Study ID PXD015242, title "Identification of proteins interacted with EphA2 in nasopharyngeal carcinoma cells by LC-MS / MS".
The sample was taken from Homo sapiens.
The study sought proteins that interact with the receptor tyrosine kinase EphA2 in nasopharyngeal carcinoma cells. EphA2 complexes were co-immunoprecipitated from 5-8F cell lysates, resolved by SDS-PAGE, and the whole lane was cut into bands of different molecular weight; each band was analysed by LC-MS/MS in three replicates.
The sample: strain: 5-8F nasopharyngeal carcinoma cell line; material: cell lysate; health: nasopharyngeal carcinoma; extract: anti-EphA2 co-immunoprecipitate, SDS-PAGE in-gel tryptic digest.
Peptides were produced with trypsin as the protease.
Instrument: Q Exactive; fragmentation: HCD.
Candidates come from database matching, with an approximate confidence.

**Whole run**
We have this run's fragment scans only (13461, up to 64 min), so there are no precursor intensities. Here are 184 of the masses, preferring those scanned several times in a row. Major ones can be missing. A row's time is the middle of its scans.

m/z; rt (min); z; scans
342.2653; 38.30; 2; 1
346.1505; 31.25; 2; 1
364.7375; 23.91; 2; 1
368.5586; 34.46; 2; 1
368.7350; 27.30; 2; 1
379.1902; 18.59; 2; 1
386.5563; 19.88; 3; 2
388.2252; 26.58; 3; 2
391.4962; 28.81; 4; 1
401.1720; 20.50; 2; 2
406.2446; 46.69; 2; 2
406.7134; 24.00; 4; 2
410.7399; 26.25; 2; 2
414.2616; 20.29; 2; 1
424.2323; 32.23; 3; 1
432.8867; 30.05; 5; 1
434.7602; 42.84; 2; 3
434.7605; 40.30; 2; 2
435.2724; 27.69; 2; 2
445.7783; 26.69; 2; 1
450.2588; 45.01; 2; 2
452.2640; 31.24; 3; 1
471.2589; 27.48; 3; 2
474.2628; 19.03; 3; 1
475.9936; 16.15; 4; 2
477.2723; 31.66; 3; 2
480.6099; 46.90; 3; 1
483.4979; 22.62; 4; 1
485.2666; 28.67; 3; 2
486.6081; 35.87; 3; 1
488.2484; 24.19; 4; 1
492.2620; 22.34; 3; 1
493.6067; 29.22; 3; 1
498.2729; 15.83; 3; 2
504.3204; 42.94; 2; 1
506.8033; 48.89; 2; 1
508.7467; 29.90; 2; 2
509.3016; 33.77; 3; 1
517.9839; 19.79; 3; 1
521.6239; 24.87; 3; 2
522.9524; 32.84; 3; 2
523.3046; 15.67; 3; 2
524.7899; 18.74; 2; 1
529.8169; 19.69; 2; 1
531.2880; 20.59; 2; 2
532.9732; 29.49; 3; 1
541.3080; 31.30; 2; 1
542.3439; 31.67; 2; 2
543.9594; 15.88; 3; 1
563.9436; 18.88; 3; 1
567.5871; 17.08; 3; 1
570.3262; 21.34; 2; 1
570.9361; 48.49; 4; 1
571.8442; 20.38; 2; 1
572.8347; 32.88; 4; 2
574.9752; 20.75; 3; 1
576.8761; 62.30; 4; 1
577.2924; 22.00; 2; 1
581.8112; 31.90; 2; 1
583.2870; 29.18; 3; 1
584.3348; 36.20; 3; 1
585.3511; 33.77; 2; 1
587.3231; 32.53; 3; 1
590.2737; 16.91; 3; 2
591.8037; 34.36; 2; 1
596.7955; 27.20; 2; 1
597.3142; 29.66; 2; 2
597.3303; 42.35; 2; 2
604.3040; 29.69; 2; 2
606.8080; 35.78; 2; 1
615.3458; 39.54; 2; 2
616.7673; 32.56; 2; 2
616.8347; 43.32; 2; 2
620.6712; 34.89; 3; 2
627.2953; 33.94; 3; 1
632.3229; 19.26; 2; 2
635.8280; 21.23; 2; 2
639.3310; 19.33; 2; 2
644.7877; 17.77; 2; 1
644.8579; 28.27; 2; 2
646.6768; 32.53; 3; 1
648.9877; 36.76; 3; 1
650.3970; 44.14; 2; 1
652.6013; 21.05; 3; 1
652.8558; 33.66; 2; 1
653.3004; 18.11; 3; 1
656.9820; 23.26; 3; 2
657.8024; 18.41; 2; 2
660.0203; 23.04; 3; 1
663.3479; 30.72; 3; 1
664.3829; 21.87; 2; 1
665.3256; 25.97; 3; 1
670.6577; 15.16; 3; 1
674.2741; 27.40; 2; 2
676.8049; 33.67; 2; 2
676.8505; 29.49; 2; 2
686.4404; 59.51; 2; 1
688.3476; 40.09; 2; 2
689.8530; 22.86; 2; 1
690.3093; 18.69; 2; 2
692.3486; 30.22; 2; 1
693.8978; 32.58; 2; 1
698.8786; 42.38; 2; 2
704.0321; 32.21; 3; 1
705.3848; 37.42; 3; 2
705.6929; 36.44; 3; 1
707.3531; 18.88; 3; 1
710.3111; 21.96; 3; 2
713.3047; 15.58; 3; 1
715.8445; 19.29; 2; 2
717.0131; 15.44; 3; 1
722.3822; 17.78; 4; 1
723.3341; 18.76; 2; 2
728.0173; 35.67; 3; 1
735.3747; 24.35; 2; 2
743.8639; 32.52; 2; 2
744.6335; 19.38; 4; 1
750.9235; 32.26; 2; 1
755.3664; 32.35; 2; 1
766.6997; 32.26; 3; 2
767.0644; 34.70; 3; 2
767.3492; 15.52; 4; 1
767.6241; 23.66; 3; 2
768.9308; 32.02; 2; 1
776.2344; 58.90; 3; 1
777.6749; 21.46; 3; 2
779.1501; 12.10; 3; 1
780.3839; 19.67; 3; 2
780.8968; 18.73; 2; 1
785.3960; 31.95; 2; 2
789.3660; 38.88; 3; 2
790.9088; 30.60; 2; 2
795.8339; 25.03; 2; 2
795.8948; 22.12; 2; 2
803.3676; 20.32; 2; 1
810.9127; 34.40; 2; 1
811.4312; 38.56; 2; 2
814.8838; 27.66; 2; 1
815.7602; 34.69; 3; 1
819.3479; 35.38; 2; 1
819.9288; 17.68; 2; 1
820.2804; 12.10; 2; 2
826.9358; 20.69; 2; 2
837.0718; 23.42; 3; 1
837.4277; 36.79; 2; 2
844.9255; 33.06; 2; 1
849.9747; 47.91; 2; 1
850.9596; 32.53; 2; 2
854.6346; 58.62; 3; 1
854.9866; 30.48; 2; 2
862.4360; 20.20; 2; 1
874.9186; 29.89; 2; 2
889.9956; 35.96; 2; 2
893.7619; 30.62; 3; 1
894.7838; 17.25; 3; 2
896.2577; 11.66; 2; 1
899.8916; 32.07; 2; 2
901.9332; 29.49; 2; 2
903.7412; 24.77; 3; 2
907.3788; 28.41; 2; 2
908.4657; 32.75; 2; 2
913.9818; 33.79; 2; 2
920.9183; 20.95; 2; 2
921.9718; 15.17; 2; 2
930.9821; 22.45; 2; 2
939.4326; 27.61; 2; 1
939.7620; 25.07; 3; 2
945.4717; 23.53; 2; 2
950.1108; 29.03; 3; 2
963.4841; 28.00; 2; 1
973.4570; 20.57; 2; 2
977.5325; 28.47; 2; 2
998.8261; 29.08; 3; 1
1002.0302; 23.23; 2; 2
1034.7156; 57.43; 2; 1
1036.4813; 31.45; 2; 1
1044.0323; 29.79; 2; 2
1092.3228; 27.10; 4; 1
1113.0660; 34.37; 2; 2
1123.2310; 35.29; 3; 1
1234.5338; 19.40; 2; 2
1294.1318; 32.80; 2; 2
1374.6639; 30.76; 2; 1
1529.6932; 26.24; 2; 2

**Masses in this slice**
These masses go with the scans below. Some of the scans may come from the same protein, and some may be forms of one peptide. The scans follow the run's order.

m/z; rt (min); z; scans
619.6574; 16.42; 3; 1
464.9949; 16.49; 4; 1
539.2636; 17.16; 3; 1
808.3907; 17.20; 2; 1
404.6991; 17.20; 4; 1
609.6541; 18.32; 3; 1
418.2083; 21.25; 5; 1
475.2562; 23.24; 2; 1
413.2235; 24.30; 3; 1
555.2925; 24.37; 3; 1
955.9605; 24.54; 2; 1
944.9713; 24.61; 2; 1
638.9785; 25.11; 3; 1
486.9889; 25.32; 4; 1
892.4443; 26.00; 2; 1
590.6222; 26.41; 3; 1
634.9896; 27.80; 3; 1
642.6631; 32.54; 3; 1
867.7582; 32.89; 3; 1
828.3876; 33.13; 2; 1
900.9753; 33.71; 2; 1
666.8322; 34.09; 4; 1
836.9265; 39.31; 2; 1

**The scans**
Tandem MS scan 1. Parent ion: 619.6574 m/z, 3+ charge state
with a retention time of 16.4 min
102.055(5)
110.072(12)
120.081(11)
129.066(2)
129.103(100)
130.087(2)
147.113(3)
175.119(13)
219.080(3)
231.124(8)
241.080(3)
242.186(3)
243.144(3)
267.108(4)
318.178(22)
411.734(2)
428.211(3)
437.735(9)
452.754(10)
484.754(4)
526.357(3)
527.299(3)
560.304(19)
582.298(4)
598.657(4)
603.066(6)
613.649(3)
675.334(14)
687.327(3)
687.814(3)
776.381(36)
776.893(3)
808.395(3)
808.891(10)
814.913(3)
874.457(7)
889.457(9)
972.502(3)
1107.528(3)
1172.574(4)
Proposed peptide: LKNKHEAM(ox)ITDLEE(me)R, very likely / LKNKHEAM(ox)ITDLE(me)ER, long shot
Same sequence; the site is what is uncertain.
From: Myosin-9 (MYH9, P35579)
Explained peaks, assuming the first:
m/z 175.119: y1
m/z 318.178: y2
m/z 560.304: y4
m/z 675.334: y5
m/z 776.381: y6
m/z 889.457: y7
m/z 1107.528: y9
m/z 687.327: y11^2
m/z 808.395: y13^2
m/z 242.186: b2
m/z 484.754: b8^2
m/z 972.502: y8-64
m/z 613.649: precursor-18^3
m/z 102.055: immonium E
m/z 110.072: immonium H

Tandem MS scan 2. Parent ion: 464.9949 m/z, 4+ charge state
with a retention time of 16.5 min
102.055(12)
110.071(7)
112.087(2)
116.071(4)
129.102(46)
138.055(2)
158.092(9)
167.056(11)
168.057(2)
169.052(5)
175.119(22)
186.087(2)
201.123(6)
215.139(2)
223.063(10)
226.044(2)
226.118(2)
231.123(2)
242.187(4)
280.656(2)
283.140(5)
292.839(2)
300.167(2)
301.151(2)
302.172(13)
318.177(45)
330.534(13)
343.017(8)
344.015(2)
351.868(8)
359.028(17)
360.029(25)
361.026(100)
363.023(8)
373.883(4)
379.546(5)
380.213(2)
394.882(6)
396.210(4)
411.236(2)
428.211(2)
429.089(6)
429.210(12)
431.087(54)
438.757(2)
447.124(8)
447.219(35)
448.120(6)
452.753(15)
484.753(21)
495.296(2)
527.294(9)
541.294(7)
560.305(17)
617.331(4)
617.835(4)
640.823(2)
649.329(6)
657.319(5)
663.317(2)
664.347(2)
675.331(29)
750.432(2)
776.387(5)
Same neutral mass as scan 1, in a different charge state and at about the same time. Recurring here: that scan's b2, b8^2, y1, y2, y4, y5 and y6.
Proposed peptide: LKNKHEAM(ox)ITDLEE(me)R, very likely
From: Myosin-9 (MYH9, P35579)
Explained peaks:
m/z 175.119: y1
m/z 318.177: y2
m/z 447.219: y3
m/z 560.305: y4
m/z 280.656: y4^2
m/z 675.331: y5
m/z 776.387: y6
m/z 242.187: b2
m/z 750.432: b6
m/z 411.236: b7^2
m/z 484.753: b8^2
m/z 541.294: b9^2
m/z 394.882: b10^3
m/z 649.329: b11^2
m/z 158.092: y1-17
m/z 300.167: y2-18
m/z 301.151: y2-17
m/z 429.210: y3-18
m/z 657.319: y5-18
m/z 640.823: b11-17^2
m/z 102.055: immonium E
m/z 110.071: immonium H
m/z 112.087: immonium R-17

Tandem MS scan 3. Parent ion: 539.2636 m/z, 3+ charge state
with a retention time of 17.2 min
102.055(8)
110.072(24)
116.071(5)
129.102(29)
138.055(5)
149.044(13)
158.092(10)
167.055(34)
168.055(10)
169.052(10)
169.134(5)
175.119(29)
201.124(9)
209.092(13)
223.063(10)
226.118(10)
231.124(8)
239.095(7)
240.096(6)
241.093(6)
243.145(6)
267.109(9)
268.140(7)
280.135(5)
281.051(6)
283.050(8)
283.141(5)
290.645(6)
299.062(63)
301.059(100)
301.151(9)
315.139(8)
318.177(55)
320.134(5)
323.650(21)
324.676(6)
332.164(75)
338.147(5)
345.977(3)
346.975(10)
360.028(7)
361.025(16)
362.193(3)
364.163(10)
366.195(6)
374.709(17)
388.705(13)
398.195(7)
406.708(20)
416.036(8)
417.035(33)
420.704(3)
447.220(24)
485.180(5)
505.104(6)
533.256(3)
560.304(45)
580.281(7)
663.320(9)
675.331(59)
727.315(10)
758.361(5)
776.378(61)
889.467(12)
Relative to scan 1, this peptide measures about 241.18 Da lighter. The peaks in common include that scan's y1, y2, y4, y5, y6 and y7. Moved by the same mass, divided by the ion's charge: that scan's b8^2 to 364.163 (b6^2 here).
Proposed peptide: NKHEAM(ox)ITDLEE(me)R, very likely
From: Myosin-9 (MYH9, P35579)
Explained peaks:
m/z 175.119: y1
m/z 318.177: y2
m/z 447.220: y3
m/z 560.304: y4
m/z 675.331: y5
m/z 776.378: y6
m/z 889.467: y7
m/z 243.145: b2
m/z 580.281: b5
m/z 290.645: b5^2
m/z 727.315: b6
m/z 364.163: b6^2
m/z 420.704: b7^2
m/z 158.092: y1-17
m/z 301.151: y2-17
m/z 758.361: y6-18
m/z 226.118: b2-17
m/z 362.193: b3-18
m/z 663.320: b6-64
m/z 533.256: precursor-18^3
m/z 320.134: int HEA-18
m/z 332.164: int AM(ox)I
m/z 338.147: int HEA
m/z 485.180: int HEAM(ox)
m/z 102.055: immonium E
m/z 110.072: immonium H

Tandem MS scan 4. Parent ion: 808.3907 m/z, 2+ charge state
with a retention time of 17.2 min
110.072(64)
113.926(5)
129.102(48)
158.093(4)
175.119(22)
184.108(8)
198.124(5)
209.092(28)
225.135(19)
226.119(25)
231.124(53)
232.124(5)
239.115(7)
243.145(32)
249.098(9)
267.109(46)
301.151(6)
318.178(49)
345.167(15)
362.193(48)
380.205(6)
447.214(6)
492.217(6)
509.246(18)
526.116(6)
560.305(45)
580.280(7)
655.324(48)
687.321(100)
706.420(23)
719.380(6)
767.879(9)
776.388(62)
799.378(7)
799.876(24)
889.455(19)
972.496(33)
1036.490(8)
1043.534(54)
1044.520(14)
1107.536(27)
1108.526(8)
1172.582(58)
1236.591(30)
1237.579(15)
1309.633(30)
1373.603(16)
Same neutral mass as scan 3, in a different charge state and at about the same time. Shared peaks include scan 3's b2, b5, y1, y2, y3, y4, y6 and y7.
Proposed peptide: NKHEAM(ox)ITDLEE(me)R, very likely
From: Myosin-9 (MYH9, P35579)
Explained peaks:
m/z 175.119: y1
m/z 318.178: y2
m/z 447.214: y3
m/z 560.305: y4
m/z 776.388: y6
m/z 889.455: y7
m/z 1036.490: y8
m/z 1107.536: y9
m/z 1236.591: y10
m/z 687.321: y11^2
m/z 243.145: b2
m/z 380.205: b3
m/z 509.246: b4
m/z 580.280: b5
m/z 158.093: y1-17
m/z 301.151: y2-17
m/z 972.496: y8-64
m/z 1043.534: y9-64
m/z 1172.582: y10-64
m/z 1309.633: y11-64
m/z 655.324: y11-64^2
m/z 225.135: b2-18
m/z 226.119: b2-17
m/z 362.193: b3-18
m/z 492.217: b4-17
m/z 799.378: precursor-18^2
m/z 799.876: precursor-17^2
m/z 239.115: int HE-28
m/z 249.098: int HE-18
m/z 267.109: int HE
m/z 110.072: immonium H

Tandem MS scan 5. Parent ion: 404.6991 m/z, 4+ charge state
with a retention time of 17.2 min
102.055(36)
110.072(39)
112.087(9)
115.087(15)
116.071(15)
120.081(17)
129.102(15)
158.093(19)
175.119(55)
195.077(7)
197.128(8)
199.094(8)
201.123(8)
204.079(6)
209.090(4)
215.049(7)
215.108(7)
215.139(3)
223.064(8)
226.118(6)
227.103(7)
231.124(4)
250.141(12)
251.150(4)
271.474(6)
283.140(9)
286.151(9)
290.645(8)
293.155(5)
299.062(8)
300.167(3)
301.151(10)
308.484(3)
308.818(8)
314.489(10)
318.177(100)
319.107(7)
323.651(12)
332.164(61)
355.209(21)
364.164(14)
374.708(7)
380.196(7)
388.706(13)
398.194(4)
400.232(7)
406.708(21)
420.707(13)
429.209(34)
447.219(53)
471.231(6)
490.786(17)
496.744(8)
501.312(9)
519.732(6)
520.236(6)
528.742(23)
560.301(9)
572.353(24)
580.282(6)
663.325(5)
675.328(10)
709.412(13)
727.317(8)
Same neutral mass as scan 4, in a different charge state and at about the same time. The peaks in common include that scan's b5, y1, y2, y3 and y4.
Proposed peptide: NKHEAM(ox)ITDLEE(me)R, very likely
From: Myosin-9 (MYH9, P35579)
Explained peaks:
m/z 175.119: y1
m/z 318.177: y2
m/z 447.219: y3
m/z 560.301: y4
m/z 675.328: y5
m/z 580.282: b5
m/z 290.645: b5^2
m/z 727.317: b6
m/z 364.164: b6^2
m/z 420.707: b7^2
m/z 471.231: b8^2
m/z 314.489: b8^3
m/z 528.742: b9^2
m/z 158.093: y1-17
m/z 300.167: y2-18
m/z 301.151: y2-17
m/z 429.209: y3-18
m/z 215.108: y3-18^2
m/z 226.118: b2-17
m/z 663.325: b6-64
m/z 519.732: b9-18^2
m/z 520.236: b9-17^2
m/z 197.128: int IT-18
m/z 215.139: int IT
m/z 332.164: int AM(ox)I
m/z 102.055: immonium E
m/z 110.072: immonium H
m/z 112.087: immonium R-17

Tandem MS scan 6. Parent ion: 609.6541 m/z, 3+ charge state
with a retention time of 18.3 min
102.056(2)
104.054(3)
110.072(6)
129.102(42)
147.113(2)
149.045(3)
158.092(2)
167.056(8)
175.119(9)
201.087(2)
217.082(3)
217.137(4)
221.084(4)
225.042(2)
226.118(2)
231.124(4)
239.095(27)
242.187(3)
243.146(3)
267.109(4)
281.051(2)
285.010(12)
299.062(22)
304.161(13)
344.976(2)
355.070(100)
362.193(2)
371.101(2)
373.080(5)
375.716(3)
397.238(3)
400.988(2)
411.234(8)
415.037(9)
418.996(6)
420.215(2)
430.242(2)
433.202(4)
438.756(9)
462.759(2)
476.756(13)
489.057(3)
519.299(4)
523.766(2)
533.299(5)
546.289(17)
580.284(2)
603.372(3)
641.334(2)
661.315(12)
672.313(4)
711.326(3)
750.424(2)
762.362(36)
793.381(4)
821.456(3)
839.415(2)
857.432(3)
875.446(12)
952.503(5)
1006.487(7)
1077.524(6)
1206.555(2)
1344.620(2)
Against scan 1, this peptide measures about 30.01 Da lighter. Recurring here: that scan's b2 and y1. Moved by the same mass, divided by the ion's charge: that scan's y9 to 1077.524, y11^2 to 672.313, y13^2 to 793.381.
Proposed peptide: LKNKHEAMITDLEER, near certain
From: Myosin-9 (MYH9, P35579)
Explained peaks:
m/z 175.119: y1
m/z 304.161: y2
m/z 433.202: y3
m/z 546.289: y4
m/z 661.315: y5
m/z 762.362: y6
m/z 875.446: y7
m/z 1006.487: y8
m/z 1077.524: y9
m/z 1206.555: y10
m/z 672.313: y11^2
m/z 793.381: y13^2
m/z 857.432: y14^2
m/z 242.187: b2
m/z 750.424: b6
m/z 375.716: b6^2
m/z 821.456: b7
m/z 411.234: b7^2
m/z 952.503: b8
m/z 476.756: b8^2
m/z 533.299: b9^2
m/z 641.334: b11^2
m/z 158.092: y1-17
m/z 603.372: b5-18
m/z 102.056: immonium E
m/z 104.054: immonium M
m/z 110.072: immonium H

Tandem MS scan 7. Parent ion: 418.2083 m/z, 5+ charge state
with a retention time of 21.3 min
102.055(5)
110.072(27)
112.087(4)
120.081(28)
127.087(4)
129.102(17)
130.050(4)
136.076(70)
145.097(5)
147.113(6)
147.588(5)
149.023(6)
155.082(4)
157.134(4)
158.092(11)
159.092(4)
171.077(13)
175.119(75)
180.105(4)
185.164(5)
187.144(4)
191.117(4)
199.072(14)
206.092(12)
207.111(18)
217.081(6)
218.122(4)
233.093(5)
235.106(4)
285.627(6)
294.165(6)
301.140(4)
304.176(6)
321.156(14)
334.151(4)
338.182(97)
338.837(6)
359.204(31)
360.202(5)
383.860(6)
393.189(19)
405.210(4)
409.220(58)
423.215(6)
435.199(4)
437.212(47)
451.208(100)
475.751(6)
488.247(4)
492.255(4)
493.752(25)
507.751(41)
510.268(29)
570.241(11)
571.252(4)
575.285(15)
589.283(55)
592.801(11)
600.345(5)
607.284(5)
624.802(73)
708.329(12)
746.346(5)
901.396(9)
Proposed peptide: RHEM(ox)PPHIYAITDTAYR, near certain
From: Myosin-9 (MYH9, P35579)
Explained peaks:
m/z 175.119: y1
m/z 338.182: y2
m/z 409.220: y3
m/z 510.268: y4
m/z 294.165: b2
m/z 147.588: b2^2
m/z 423.215: b3
m/z 570.241: b4
m/z 285.627: b4^2
m/z 334.151: b5^2
m/z 451.208: b7^2
m/z 301.140: b7^3
m/z 507.751: b8^2
m/z 338.837: b8^3
m/z 589.283: b9^2
m/z 393.189: b9^3
m/z 624.802: b10^2
m/z 488.247: b12^3
m/z 158.092: y1-17
m/z 321.156: y2-17
m/z 492.255: y4-18
m/z 607.284: y5-18
m/z 708.329: y6-18
m/z 746.346: b6-18
m/z 199.072: int TD-18
m/z 207.111: int YA-28
m/z 217.081: int TD
m/z 235.106: int YA
m/z 102.055: immonium E
m/z 110.072: immonium H
m/z 112.087: immonium R-17
m/z 136.076: immonium Y

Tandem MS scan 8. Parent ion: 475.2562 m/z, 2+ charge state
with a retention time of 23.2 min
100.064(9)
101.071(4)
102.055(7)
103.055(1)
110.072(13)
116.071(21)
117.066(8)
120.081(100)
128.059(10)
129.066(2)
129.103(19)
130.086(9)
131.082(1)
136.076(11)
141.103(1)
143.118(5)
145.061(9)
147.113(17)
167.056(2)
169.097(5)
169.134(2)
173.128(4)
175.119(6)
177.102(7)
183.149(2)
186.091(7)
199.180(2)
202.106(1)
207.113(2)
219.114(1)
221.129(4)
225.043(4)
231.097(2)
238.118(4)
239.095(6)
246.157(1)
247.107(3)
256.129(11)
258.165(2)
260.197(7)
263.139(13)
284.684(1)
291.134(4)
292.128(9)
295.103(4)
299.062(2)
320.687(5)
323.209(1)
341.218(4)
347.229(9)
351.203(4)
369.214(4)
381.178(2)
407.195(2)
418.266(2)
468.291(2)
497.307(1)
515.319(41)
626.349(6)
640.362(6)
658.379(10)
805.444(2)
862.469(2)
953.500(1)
Proposed peptide: SGFE(me)PASLK, very likely
From: Myosin-9 (MYH9, P35579)
Explained peaks:
m/z 147.113: y1
m/z 260.197: y2
m/z 347.229: y3
m/z 418.266: y4
m/z 515.319: y5
m/z 258.165: y5^2
m/z 658.379: y6
m/z 805.444: y7
m/z 862.469: y8
m/z 145.061: b2
m/z 292.128: b3
m/z 129.103: y1-18
m/z 130.086: y1-17
m/z 497.307: y5-18
m/z 640.362: y6-18
m/z 320.687: y6-18^2
m/z 117.066: a2
m/z 141.103: int PA-28
m/z 169.097: int PA
m/z 238.118: int PAS-18
m/z 256.129: int PAS
m/z 263.139: int FE(me)-28
m/z 291.134: int FE(me)
m/z 369.214: int PASL
m/z 120.081: immonium F

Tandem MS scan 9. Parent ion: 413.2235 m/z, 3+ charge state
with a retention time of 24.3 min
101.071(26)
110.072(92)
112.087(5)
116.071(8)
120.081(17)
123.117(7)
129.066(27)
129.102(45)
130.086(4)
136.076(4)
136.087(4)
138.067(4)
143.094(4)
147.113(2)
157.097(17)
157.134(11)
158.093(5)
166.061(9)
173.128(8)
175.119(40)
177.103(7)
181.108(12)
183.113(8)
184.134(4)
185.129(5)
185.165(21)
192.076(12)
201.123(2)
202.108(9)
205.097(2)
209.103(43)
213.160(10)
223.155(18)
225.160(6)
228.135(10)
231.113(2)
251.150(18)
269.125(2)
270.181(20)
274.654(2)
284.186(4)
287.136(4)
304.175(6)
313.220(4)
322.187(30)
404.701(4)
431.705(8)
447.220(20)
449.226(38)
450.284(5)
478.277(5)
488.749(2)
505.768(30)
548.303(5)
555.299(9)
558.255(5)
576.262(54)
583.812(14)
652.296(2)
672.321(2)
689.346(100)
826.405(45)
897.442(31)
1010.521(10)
Proposed peptide: AGVLAHLEE(me)ER, likely / AGVLAHLEEE(me)R, long shot
Same sequence; the site is what is uncertain.
From: Myosin-9 (MYH9, P35579) (or a close relative)
Explained peaks, assuming the first:
m/z 175.119: y1
m/z 447.220: y3
m/z 576.262: y4
m/z 689.346: y5
m/z 826.405: y6
m/z 897.442: y7
m/z 449.226: y7^2
m/z 1010.521: y8
m/z 505.768: y8^2
m/z 555.299: y9^2
m/z 583.812: y10^2
m/z 129.066: b2
m/z 228.135: b3
m/z 158.093: y1-17
m/z 287.136: y2-17
m/z 558.255: y4-18
m/z 672.321: y5-17
m/z 404.701: y6-18^2
m/z 101.071: a2
m/z 129.102: int GV-28
m/z 157.097: int GV
m/z 157.134: int LA-28
m/z 181.108: int AH-28
m/z 185.129: int LA
m/z 185.165: int VL-28
m/z 209.103: int AH
m/z 213.160: int VL
m/z 223.155: int HL-28
m/z 251.150: int HL
m/z 270.181: int GVL
m/z 322.187: int LAH
m/z 110.072: immonium H
m/z 112.087: immonium R-17

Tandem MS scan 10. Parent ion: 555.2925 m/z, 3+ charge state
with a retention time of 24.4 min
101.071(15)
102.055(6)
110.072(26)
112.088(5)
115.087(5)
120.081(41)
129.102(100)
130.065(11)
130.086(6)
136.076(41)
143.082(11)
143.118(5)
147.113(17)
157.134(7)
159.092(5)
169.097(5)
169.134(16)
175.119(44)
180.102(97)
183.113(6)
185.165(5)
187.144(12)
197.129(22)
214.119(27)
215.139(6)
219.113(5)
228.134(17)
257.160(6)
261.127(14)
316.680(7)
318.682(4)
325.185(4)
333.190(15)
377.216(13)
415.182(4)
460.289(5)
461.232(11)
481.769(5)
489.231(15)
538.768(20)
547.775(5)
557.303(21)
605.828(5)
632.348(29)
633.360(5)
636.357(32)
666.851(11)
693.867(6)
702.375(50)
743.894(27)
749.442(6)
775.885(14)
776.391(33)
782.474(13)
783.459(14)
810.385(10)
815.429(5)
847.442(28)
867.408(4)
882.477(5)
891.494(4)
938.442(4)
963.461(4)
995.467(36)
Proposed peptide: LM(ox)ATLRN(deam)TNPNFVR, likely / LM(ox)ATLRNTN(deam)PNFVR, long shot
Same sequence; the site is what is uncertain.
From: Myosin-9 (MYH9, P35579) (or a close relative), if the peptide is right
Explained peaks, assuming the first:
m/z 175.119: y1
m/z 632.348: y5
m/z 316.680: y5^2
m/z 847.442: y7
m/z 666.851: y11^2
m/z 702.375: y12^2
m/z 775.885: y13^2
m/z 261.127: b2
m/z 257.160: y2-17
m/z 693.867: y12-17^2
m/z 743.894: y13-64^2
m/z 197.129: b2-64
m/z 112.088: immonium R-17
m/z 120.081: immonium F

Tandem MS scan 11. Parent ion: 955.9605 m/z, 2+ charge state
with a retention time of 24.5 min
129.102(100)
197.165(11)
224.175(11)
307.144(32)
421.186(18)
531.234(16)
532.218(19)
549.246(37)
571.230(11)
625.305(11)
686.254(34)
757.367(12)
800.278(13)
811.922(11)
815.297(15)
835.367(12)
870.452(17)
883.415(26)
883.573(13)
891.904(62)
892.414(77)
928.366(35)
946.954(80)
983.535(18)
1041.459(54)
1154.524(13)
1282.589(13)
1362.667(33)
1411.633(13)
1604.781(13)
Proposed peptide: KLEEEQIILEDQNC(cam)K and a sodium ion in place of a proton (+21.982 Da), position not fixed by the fragments, very likely
From: Myosin-9 (MYH9, P35579)
Explained peaks:
m/z 307.144: y2
m/z 421.186: y3
m/z 549.246: y4
m/z 686.254: y5
m/z 815.297: y6
m/z 928.366: y7
m/z 1041.459: y8
m/z 1154.524: y9
m/z 1282.589: y10
m/z 1411.633: y11
m/z 835.367: y13^2
m/z 891.904: y14^2
m/z 757.367: b6
m/z 870.452: b7
m/z 983.535: b8
m/z 1362.667: b11
m/z 1604.781: b13
m/z 129.102: y1-18
m/z 531.234: y4-18
m/z 532.218: y4-17
m/z 883.415: y14-17^2
m/z 224.175: b2-18
m/z 946.954: precursor-18^2
m/z 892.414: y14^2 iso1

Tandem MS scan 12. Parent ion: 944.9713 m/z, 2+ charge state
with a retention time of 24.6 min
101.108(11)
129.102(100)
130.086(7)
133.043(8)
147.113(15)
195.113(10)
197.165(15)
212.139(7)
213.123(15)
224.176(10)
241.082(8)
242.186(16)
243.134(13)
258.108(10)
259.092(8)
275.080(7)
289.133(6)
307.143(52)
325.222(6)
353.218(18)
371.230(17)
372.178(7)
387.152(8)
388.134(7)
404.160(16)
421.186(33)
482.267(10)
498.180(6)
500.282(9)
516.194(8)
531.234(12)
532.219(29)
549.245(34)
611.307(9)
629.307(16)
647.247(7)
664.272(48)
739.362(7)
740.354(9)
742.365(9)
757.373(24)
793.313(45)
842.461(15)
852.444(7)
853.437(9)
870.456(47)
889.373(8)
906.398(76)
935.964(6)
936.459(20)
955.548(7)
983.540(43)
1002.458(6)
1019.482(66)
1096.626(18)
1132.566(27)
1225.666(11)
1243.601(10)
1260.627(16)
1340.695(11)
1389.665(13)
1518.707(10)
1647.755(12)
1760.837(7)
Relative to scan 11, the neutral mass is about 21.98 Da lighter. Shared peaks include scan 11's b6, b7, b8, y2, y3 and y4. Shifted by that mass: that scan's b11 to 1340.695, y5 to 664.272, y6 to 793.313, y7 to 906.398, y8 to 1019.482.
Proposed peptide: KLEEEQIILEDQNC(cam)K, near certain
From: Myosin-9 (MYH9, P35579)
Explained peaks:
m/z 147.113: y1
m/z 307.143: y2
m/z 421.186: y3
m/z 549.245: y4
m/z 664.272: y5
m/z 793.313: y6
m/z 906.398: y7
m/z 1019.482: y8
m/z 1132.566: y9
m/z 1260.627: y10
m/z 1389.665: y11
m/z 1518.707: y12
m/z 1647.755: y13
m/z 1760.837: y14
m/z 242.186: b2
m/z 371.230: b3
m/z 757.373: b6
m/z 870.456: b7
m/z 983.540: b8
m/z 1096.626: b9
m/z 1225.666: b10
m/z 1340.695: b11
m/z 129.102: y1-18
m/z 130.086: y1-17
m/z 289.133: y2-18
m/z 404.160: y3-17
m/z 531.234: y4-18
m/z 532.219: y4-17
m/z 647.247: y5-17
m/z 889.373: y7-17
m/z 1002.458: y8-17
m/z 1243.601: y10-17
m/z 224.176: b2-18
m/z 353.218: b3-18
m/z 611.307: b5-18
m/z 739.362: b6-18
m/z 852.444: b7-18
m/z 853.437: b7-17
m/z 101.108: a1
m/z 842.461: a7
m/z 955.548: a8
m/z 935.964: precursor-18^2
m/z 936.459: precursor-17^2
m/z 241.082: int EE-18
m/z 243.134: int LE
m/z 258.108: int EQ
m/z 259.092: int EE
m/z 275.080: int NC(cam)
m/z 372.178: int LEE
m/z 387.152: int EEQ
m/z 388.134: int EEE
m/z 516.194: int EEEQ
m/z 133.043: immonium C(cam)

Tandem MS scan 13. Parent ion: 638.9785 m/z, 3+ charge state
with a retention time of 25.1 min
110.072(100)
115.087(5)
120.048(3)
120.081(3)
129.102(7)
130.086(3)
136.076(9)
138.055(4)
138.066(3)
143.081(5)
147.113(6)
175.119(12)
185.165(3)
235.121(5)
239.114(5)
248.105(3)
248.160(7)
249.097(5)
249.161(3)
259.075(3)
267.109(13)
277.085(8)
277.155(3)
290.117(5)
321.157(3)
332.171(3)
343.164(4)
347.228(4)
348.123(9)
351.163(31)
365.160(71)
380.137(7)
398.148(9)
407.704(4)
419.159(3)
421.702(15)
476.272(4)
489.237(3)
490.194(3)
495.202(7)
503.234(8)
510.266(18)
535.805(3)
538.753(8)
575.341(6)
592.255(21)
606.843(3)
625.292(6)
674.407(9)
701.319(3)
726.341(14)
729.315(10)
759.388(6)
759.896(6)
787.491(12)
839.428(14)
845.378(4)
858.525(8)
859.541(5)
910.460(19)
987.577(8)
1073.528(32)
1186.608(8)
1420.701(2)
Against scan 7, the neutral mass is about 172.09 Da lighter. Shared peaks include scan 7's y1 and y4. Moved by the same mass, divided by the ion's charge: that scan's b4 to 398.148 (b3 here), b5^2 to 248.105 (b4^2 here), b7^2 to 365.160 (b6^2 here), b8^2 to 421.702 (b7^2 here), b9^2 to 503.234 (b8^2 here).
Proposed peptide: HEMPPHIYAITDTAYR, near certain
From: Myosin-9 (MYH9, P35579)
Explained peaks:
m/z 175.119: y1
m/z 510.266: y4
m/z 625.292: y5
m/z 726.341: y6
m/z 839.428: y7
m/z 910.460: y8
m/z 1073.528: y9
m/z 1186.608: y10
m/z 759.388: y13^2
m/z 267.109: b2
m/z 398.148: b3
m/z 495.202: b4
m/z 248.105: b4^2
m/z 592.255: b5
m/z 729.315: b6
m/z 365.160: b6^2
m/z 421.702: b7^2
m/z 503.234: b8^2
m/z 538.753: b9^2
m/z 321.157: y2-17
m/z 249.097: b2-18
m/z 380.137: b3-18
m/z 239.114: a2
m/z 701.319: a6
m/z 235.121: int PH
m/z 249.161: int IY-28
m/z 277.155: int IY
m/z 332.171: int PPH
m/z 110.072: immonium H
m/z 136.076: immonium Y
m/z 759.896: y13^2 iso1
Another precursor seems to contribute: AAM(ox)EALVVEVTK/2 at m/z 638.85, with b2 143.081, y1 147.113, y2 248.160, b3 290.117, y3 347.228, b4 419.159, y4 476.272, b5 490.194, y5 575.341, y6 674.407, y7 787.491, y8 858.525, y9 987.577

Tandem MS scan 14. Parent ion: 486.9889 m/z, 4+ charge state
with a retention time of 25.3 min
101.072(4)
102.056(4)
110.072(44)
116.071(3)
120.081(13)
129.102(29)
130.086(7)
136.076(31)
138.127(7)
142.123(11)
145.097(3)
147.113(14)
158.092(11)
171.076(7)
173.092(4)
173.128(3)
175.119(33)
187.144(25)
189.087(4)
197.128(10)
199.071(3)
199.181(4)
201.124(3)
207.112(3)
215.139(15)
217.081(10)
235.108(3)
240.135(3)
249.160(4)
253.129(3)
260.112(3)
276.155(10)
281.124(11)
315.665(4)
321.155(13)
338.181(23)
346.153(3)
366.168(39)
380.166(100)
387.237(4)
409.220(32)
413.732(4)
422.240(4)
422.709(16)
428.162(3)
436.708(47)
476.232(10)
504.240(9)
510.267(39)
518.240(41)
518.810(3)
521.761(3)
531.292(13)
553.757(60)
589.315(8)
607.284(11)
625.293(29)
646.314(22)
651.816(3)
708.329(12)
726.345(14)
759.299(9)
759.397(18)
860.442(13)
Relative to scan 13, the neutral mass is about 30.01 Da heavier. The peaks in common include scan 13's y1, y4, y5, y6 and y13^2. Shifted by that mass, divided by the ion's charge: scan 13's b3 to 428.162, b6^2 to 380.166, b7^2 to 436.708, b8^2 to 518.240, b9^2 to 553.757.
Proposed peptide: HE(me)M(ox)PPHIYAITDTAYR, very likely
From: Myosin-9 (MYH9, P35579)
Explained peaks:
m/z 175.119: y1
m/z 338.181: y2
m/z 409.220: y3
m/z 510.267: y4
m/z 625.293: y5
m/z 726.345: y6
m/z 759.397: y13^2
m/z 281.124: b2
m/z 428.162: b3
m/z 380.166: b6^2
m/z 436.708: b7^2
m/z 518.240: b8^2
m/z 553.757: b9^2
m/z 158.092: y1-17
m/z 321.155: y2-17
m/z 607.284: y5-18
m/z 708.329: y6-18
m/z 651.816: b11-18^2
m/z 253.129: a2
m/z 145.097: int TA-28
m/z 173.092: int TA
m/z 187.144: int IT-28
m/z 189.087: int TD-28
m/z 197.128: int IT-18
m/z 199.071: int TD-18
m/z 207.112: int YA-28
m/z 215.139: int IT
m/z 217.081: int TD
m/z 235.108: int YA
m/z 110.072: immonium H
m/z 136.076: immonium Y

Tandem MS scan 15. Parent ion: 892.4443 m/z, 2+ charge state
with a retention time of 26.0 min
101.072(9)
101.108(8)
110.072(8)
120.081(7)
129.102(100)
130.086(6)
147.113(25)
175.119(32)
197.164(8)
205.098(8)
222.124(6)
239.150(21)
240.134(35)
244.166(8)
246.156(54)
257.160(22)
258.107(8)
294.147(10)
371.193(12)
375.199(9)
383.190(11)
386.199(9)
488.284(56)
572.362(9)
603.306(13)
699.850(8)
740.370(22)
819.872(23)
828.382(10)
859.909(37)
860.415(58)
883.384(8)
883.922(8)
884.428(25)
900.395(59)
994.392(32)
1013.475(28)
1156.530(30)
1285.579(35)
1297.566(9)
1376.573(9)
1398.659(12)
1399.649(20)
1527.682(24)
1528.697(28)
Proposed peptide: KQELEE(me)IC(cam)HDLEAR, very likely
From: Myosin-9 (MYH9, P35579)
Explained peaks:
m/z 175.119: y1
m/z 246.156: y2
m/z 375.199: y3
m/z 488.284: y4
m/z 603.306: y5
m/z 740.370: y6
m/z 900.395: y7
m/z 1013.475: y8
m/z 1156.530: y9
m/z 1285.579: y10
m/z 1398.659: y11
m/z 699.850: y11^2
m/z 1527.682: y12
m/z 828.382: y13^2
m/z 257.160: b2
m/z 386.199: b3
m/z 883.384: y7-17
m/z 819.872: y13-17^2
m/z 239.150: b2-18
m/z 240.134: b2-17
m/z 101.108: a1
m/z 883.922: precursor-17^2
m/z 258.107: int QE
m/z 371.193: int QEL
m/z 101.072: immonium Q
m/z 110.072: immonium H
m/z 1528.697: y12 iso1

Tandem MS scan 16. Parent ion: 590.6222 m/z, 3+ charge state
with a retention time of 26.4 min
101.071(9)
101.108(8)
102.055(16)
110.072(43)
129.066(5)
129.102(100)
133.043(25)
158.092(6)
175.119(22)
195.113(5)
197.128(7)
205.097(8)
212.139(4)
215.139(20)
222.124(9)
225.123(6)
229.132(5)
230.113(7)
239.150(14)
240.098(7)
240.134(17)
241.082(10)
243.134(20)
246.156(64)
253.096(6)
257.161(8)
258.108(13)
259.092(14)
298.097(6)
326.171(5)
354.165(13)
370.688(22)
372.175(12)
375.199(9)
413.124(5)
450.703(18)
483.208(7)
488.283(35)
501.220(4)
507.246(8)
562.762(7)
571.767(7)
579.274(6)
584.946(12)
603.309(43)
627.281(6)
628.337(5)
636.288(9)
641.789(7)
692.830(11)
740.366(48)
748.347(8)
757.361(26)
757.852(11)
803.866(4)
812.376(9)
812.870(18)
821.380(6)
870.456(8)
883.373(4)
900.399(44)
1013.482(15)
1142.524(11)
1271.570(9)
Relative to scan 15, this peptide measures about 14.03 Da lighter. Shared peaks include scan 15's y1, y2, y3, y4, y5, y6, y7 and y8. Moved by the same mass, divided by the ion's charge: that scan's y9 to 1142.524, y10 to 1271.570, y11^2 to 692.830, y13^2 to 821.380.
Proposed peptide: KQELEEIC(cam)HDLEAR, near certain
From: Myosin-9 (MYH9, P35579)
Explained peaks:
m/z 175.119: y1
m/z 246.156: y2
m/z 375.199: y3
m/z 488.283: y4
m/z 603.309: y5
m/z 740.366: y6
m/z 370.688: y6^2
m/z 900.399: y7
m/z 450.703: y7^2
m/z 1013.482: y8
m/z 507.246: y8^2
m/z 1142.524: y9
m/z 571.767: y9^2
m/z 1271.570: y10
m/z 636.288: y10^2
m/z 692.830: y11^2
m/z 821.380: y13^2
m/z 257.161: b2
m/z 870.456: b7
m/z 641.789: b10^2
m/z 158.092: y1-17
m/z 229.132: y2-17
m/z 883.373: y7-17
m/z 562.762: y9-18^2
m/z 627.281: y10-18^2
m/z 748.347: y12-18^2
m/z 812.376: y13-18^2
m/z 812.870: y13-17^2
m/z 239.150: b2-18
m/z 240.134: b2-17
m/z 101.108: a1
m/z 584.946: precursor-17^3
m/z 215.139: int EL-28
m/z 225.123: int EL-18
m/z 230.113: int QE-28
m/z 240.098: int QE-18
m/z 241.082: int EE-18
m/z 243.134: int EL
m/z 253.096: int HD
m/z 258.108: int QE
m/z 259.092: int EE
m/z 298.097: int C(cam)H
m/z 354.165: int ELE-18
m/z 372.175: int ELE
m/z 413.124: int C(cam)HD
m/z 501.220: int ELEE
m/z 101.071: immonium Q
m/z 102.055: immonium E
m/z 110.072: immonium H
m/z 133.043: immonium C(cam)

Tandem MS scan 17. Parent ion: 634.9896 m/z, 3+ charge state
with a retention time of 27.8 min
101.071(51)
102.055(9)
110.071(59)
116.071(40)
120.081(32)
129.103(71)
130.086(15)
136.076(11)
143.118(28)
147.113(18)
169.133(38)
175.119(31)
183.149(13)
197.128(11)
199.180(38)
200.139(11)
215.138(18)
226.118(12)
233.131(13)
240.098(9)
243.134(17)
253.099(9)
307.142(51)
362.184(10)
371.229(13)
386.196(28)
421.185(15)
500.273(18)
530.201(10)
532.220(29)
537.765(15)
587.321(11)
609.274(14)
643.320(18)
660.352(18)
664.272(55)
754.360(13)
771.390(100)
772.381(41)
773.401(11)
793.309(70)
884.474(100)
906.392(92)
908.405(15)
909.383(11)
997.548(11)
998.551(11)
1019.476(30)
Against scan 12, this peptide measures about 14.02 Da heavier. Shared peaks include scan 12's b3, y1, y2, y3, y5, y6, y7 and y8. Moved by the same mass: scan 12's b6 to 771.390, b7 to 884.474, b8 to 997.548.
Proposed peptide: KLEEE(me)QIILEDQNC(cam)K, likely / KLEE(me)EQIILEDQNC(cam)K, long shot
Same sequence; the site is what is uncertain.
From: Myosin-9 (MYH9, P35579)
Explained peaks, assuming the first:
m/z 147.113: y1
m/z 307.142: y2
m/z 421.185: y3
m/z 664.272: y5
m/z 793.309: y6
m/z 906.392: y7
m/z 1019.476: y8
m/z 371.229: b3
m/z 500.273: b4
m/z 643.320: b5
m/z 771.390: b6
m/z 386.196: b6^2
m/z 884.474: b7
m/z 997.548: b8
m/z 129.103: y1-18
m/z 130.086: y1-17
m/z 532.220: y4-17
m/z 754.360: b6-17
m/z 215.138: int LE-28
m/z 243.134: int LE
m/z 101.071: immonium Q
m/z 102.055: immonium E
m/z 998.551: b8 iso1

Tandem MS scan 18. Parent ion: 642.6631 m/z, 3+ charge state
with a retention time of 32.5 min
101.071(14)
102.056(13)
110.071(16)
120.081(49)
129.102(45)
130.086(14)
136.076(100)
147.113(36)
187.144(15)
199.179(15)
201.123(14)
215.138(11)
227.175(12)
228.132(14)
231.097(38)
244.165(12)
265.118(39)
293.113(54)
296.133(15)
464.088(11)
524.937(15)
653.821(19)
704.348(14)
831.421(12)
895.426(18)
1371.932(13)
Proposed peptide: YEILTPNSIPKGFM(ox)DGK, very likely
From: Myosin-9 (MYH9, P35579)
Explained peaks:
m/z 147.113: y1
m/z 895.426: y8
m/z 653.821: y12^2
m/z 704.348: y13^2
m/z 293.113: b2
m/z 831.421: b7
m/z 129.102: y1-18
m/z 130.086: y1-17
m/z 265.118: a2
m/z 187.144: int LT-28
m/z 199.179: int IL-28
m/z 201.123: int SI
m/z 215.138: int LT
m/z 227.175: int IL
m/z 102.056: immonium E
m/z 120.081: immonium F
m/z 136.076: immonium Y

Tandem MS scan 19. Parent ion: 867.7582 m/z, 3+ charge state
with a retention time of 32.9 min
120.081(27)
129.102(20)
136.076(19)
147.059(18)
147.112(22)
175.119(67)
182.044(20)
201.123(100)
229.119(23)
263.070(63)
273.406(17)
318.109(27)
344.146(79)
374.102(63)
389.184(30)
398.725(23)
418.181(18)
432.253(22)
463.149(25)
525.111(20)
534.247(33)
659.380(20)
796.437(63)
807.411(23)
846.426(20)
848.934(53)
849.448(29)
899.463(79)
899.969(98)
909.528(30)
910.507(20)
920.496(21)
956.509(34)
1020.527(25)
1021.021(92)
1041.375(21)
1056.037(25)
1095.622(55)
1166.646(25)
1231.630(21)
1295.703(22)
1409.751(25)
Proposed peptide: VEDM(ox)AELTC(pam)LNEASVLHNLKER, likely
From: Myosin-9 (MYH9, P35579), if the peptide is right
Explained peaks:
m/z 175.119: y1
m/z 432.253: y3
m/z 659.380: y5
m/z 796.437: y6
m/z 398.725: y6^2
m/z 909.528: y7
m/z 1095.622: y9
m/z 1166.646: y10
m/z 1295.703: y11
m/z 1409.751: y12
m/z 848.934: y14^2
m/z 899.463: y15^2
m/z 1020.527: y17^2
m/z 1056.037: y18^2
m/z 229.119: b2
m/z 344.146: b3
m/z 201.123: a2
m/z 846.426: precursor-64^3
m/z 263.070: int DM(ox)
m/z 389.184: int LTC(pam)
m/z 463.149: int EDM(ox)A
m/z 899.969: y15^2 iso1

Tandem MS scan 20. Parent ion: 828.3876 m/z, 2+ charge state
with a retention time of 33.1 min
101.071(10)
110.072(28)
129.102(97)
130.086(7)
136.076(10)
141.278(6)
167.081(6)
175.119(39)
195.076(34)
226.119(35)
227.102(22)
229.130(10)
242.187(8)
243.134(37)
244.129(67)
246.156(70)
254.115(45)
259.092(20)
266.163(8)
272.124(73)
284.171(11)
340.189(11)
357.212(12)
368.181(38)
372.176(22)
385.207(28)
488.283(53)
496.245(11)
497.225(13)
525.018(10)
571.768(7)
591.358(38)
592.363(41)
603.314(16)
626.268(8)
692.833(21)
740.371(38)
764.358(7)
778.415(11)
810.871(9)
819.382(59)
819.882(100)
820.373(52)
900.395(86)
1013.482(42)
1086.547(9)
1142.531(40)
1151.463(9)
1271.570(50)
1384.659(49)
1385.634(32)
Compared with scan 15, this peptide measures about 128.11 Da lighter. The peaks in common include scan 15's y1, y2, y4, y5, y6, y7 and y8.
Proposed peptide: QE(me)LEEIC(cam)HDLEAR, very likely
From: Myosin-9 (MYH9, P35579)
Explained peaks:
m/z 175.119: y1
m/z 246.156: y2
m/z 488.283: y4
m/z 603.314: y5
m/z 740.371: y6
m/z 900.395: y7
m/z 1013.482: y8
m/z 1142.531: y9
m/z 571.768: y9^2
m/z 1271.570: y10
m/z 1384.659: y11
m/z 692.833: y11^2
m/z 764.358: y12^2
m/z 272.124: b2
m/z 385.207: b3
m/z 229.130: y2-17
m/z 254.115: b2-18
m/z 368.181: b3-17
m/z 496.245: b4-18
m/z 497.225: b4-17
m/z 626.268: b5-17
m/z 1151.463: b9-17
m/z 101.071: a1
m/z 244.129: a2
m/z 357.212: a3
m/z 819.382: precursor-18^2
m/z 819.882: precursor-17^2
m/z 243.134: int LE
m/z 259.092: int EE
m/z 372.176: int LEE
m/z 110.072: immonium H

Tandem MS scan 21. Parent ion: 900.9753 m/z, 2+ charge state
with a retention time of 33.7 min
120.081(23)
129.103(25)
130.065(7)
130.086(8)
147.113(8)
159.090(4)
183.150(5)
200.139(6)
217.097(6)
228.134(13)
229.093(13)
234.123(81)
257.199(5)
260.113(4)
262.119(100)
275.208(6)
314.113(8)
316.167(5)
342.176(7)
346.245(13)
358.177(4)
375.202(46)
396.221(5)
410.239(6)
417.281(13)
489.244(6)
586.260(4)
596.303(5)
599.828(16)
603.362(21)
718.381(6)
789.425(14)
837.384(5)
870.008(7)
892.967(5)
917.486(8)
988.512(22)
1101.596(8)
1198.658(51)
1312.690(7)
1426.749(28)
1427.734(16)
Proposed peptide: NFINNPLAQADWAAKK, near certain
From: Myosin-9 (MYH9, P35579)
Explained peaks:
m/z 147.113: y1
m/z 275.208: y2
m/z 346.245: y3
m/z 417.281: y4
m/z 603.362: y5
m/z 718.381: y6
m/z 789.425: y7
m/z 917.486: y8
m/z 988.512: y9
m/z 1101.596: y10
m/z 1198.658: y11
m/z 599.828: y11^2
m/z 1312.690: y12
m/z 1426.749: y13
m/z 262.119: b2
m/z 375.202: b3
m/z 489.244: b4
m/z 129.103: y1-18
m/z 130.086: y1-17
m/z 257.199: y2-18
m/z 358.177: b3-17
m/z 586.260: b5-17
m/z 234.123: a2
m/z 200.139: int AK
m/z 228.134: int IN
m/z 229.093: int NN
m/z 342.176: int INN
m/z 396.221: int NPLA
m/z 410.239: int PLAQ
m/z 596.303: int PLAQAD
m/z 120.081: immonium F
m/z 159.090: immonium W

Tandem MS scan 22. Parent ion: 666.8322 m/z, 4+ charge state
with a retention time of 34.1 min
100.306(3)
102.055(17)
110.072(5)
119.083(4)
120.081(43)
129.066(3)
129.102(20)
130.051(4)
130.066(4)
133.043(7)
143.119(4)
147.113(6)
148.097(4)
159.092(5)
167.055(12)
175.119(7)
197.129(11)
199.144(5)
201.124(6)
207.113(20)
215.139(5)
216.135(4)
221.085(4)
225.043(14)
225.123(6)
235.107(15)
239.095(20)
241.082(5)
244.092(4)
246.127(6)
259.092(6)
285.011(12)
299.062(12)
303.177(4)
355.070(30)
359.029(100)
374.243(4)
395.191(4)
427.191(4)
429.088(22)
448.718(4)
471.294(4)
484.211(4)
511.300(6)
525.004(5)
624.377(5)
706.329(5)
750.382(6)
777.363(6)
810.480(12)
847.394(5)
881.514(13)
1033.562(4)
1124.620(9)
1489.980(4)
Proposed peptide: FSKVEDM(ox)AELTC(cam)LNEASVLHNLK, very likely
From: Myosin-9 (MYH9, P35579) (or a close relative)
Explained peaks:
m/z 147.113: y1
m/z 374.243: y3
m/z 511.300: y4
m/z 624.377: y5
m/z 810.480: y7
m/z 881.514: y8
m/z 1124.620: y10
m/z 235.107: b2
m/z 706.329: b6
m/z 427.191: b7^2
m/z 129.102: y1-18
m/z 207.113: a2
m/z 102.055: immonium E
m/z 110.072: immonium H
m/z 120.081: immonium F
m/z 133.043: immonium C(cam)

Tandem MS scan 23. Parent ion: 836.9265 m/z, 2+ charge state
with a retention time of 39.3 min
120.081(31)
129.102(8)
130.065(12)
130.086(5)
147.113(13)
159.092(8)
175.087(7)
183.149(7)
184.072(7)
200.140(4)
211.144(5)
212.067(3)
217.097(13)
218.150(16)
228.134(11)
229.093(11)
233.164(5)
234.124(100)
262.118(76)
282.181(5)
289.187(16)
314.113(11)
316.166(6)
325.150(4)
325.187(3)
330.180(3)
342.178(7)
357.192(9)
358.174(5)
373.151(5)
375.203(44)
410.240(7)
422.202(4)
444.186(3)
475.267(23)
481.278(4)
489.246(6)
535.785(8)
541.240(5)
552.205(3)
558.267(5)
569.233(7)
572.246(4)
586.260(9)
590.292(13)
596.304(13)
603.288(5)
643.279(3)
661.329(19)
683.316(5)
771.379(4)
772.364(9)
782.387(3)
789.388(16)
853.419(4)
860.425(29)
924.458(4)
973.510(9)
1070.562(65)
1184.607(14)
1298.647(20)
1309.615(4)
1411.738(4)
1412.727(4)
Compared with scan 21, the neutral mass is about 128.10 Da lighter. Recurring here: scan 21's b2, b3, b4 and y1. Shifted by that mass: that scan's y3 to 218.150 (y2 here), y4 to 289.187 (y3 here), y5 to 475.267 (y4 here), y6 to 590.292 (y5 here), y7 to 661.329 (y6 here).
Proposed peptide: NFINNPLAQADWAAK, near certain
From: Myosin-9 (MYH9, P35579)
Explained peaks:
m/z 147.113: y1
m/z 218.150: y2
m/z 289.187: y3
m/z 475.267: y4
m/z 590.292: y5
m/z 661.329: y6
m/z 789.388: y7
m/z 860.425: y8
m/z 973.510: y9
m/z 1070.562: y10
m/z 535.785: y10^2
m/z 1184.607: y11
m/z 1298.647: y12
m/z 1411.738: y13
m/z 262.118: b2
m/z 375.203: b3
m/z 489.246: b4
m/z 603.288: b5
m/z 129.102: y1-18
m/z 130.086: y1-17
m/z 200.140: y2-18
m/z 771.379: y7-18
m/z 772.364: y7-17
m/z 422.202: y8-17^2
m/z 357.192: b3-18
m/z 358.174: b3-17
m/z 586.260: b5-17
m/z 683.316: b6-17
m/z 234.124: a2
m/z 183.149: int PL-28
m/z 211.144: int PL
m/z 228.134: int IN
m/z 229.093: int NN
m/z 282.181: int PLA
m/z 325.187: int NPL
m/z 342.178: int INN
m/z 373.151: int ADW
m/z 410.240: int PLAQ
m/z 444.186: int ADWA
m/z 481.278: int PLAQA
m/z 596.304: int PLAQAD
m/z 120.081: immonium F
m/z 159.092: immonium W

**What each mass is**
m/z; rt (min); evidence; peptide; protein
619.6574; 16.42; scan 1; LKNKHEAM(ox)ITDLEE(me)R (site uncertain); MYH9
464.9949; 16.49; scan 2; LKNKHEAM(ox)ITDLEE(me)R; MYH9
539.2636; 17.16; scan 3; NKHEAM(ox)ITDLEE(me)R; MYH9
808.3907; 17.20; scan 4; NKHEAM(ox)ITDLEE(me)R; MYH9
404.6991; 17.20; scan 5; NKHEAM(ox)ITDLEE(me)R; MYH9
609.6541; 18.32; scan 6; LKNKHEAMITDLEER; MYH9
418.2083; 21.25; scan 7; RHEM(ox)PPHIYAITDTAYR; MYH9
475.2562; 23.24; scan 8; SGFE(me)PASLK; MYH9
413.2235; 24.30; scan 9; AGVLAHLEE(me)ER (site uncertain); MYH9 (or a close relative)
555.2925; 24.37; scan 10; LM(ox)ATLRN(deam)TNPNFVR (uncertain); MYH9 (or a close relative), if the peptide is right
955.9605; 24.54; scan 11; KLEEEQIILEDQNC(cam)K plus a sodium ion in place of a proton (+21.982 Da), site not determined; MYH9
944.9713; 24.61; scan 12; KLEEEQIILEDQNC(cam)K; MYH9
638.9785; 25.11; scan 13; HEMPPHIYAITDTAYR; MYH9
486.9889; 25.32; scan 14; HE(me)M(ox)PPHIYAITDTAYR; MYH9
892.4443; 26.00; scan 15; KQELEE(me)IC(cam)HDLEAR; MYH9
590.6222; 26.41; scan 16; KQELEEIC(cam)HDLEAR; MYH9
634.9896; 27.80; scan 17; KLEEE(me)QIILEDQNC(cam)K (site uncertain); MYH9
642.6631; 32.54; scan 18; YEILTPNSIPKGFM(ox)DGK; MYH9
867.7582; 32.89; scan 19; VEDM(ox)AELTC(pam)LNEASVLHNLKER (uncertain); MYH9, if the peptide is right
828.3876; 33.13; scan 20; QE(me)LEEIC(cam)HDLEAR; MYH9
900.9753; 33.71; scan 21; NFINNPLAQADWAAKK; MYH9
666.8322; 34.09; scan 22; FSKVEDM(ox)AELTC(cam)LNEASVLHNLK; MYH9 (or a close relative)
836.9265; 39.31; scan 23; NFINNPLAQADWAAK; MYH9

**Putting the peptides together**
- Scans 1, 2, 3, 4, 5, 6, 7, 8, 9, 11, 12, 13, 14, 15, 16, 17, 18, 20, 21, 22 and 23: 13 peptides of Myosin-9 (MYH9, P35579). These scans cover residues 15-30, 39-47, 80-102, 143-159, 721-737, 765-775, 910-923, 975-989 and 1021-1035 of its 1960 residues. 2 of the peptides could also come from a close relative. Scans 10 and 19 may belong here too.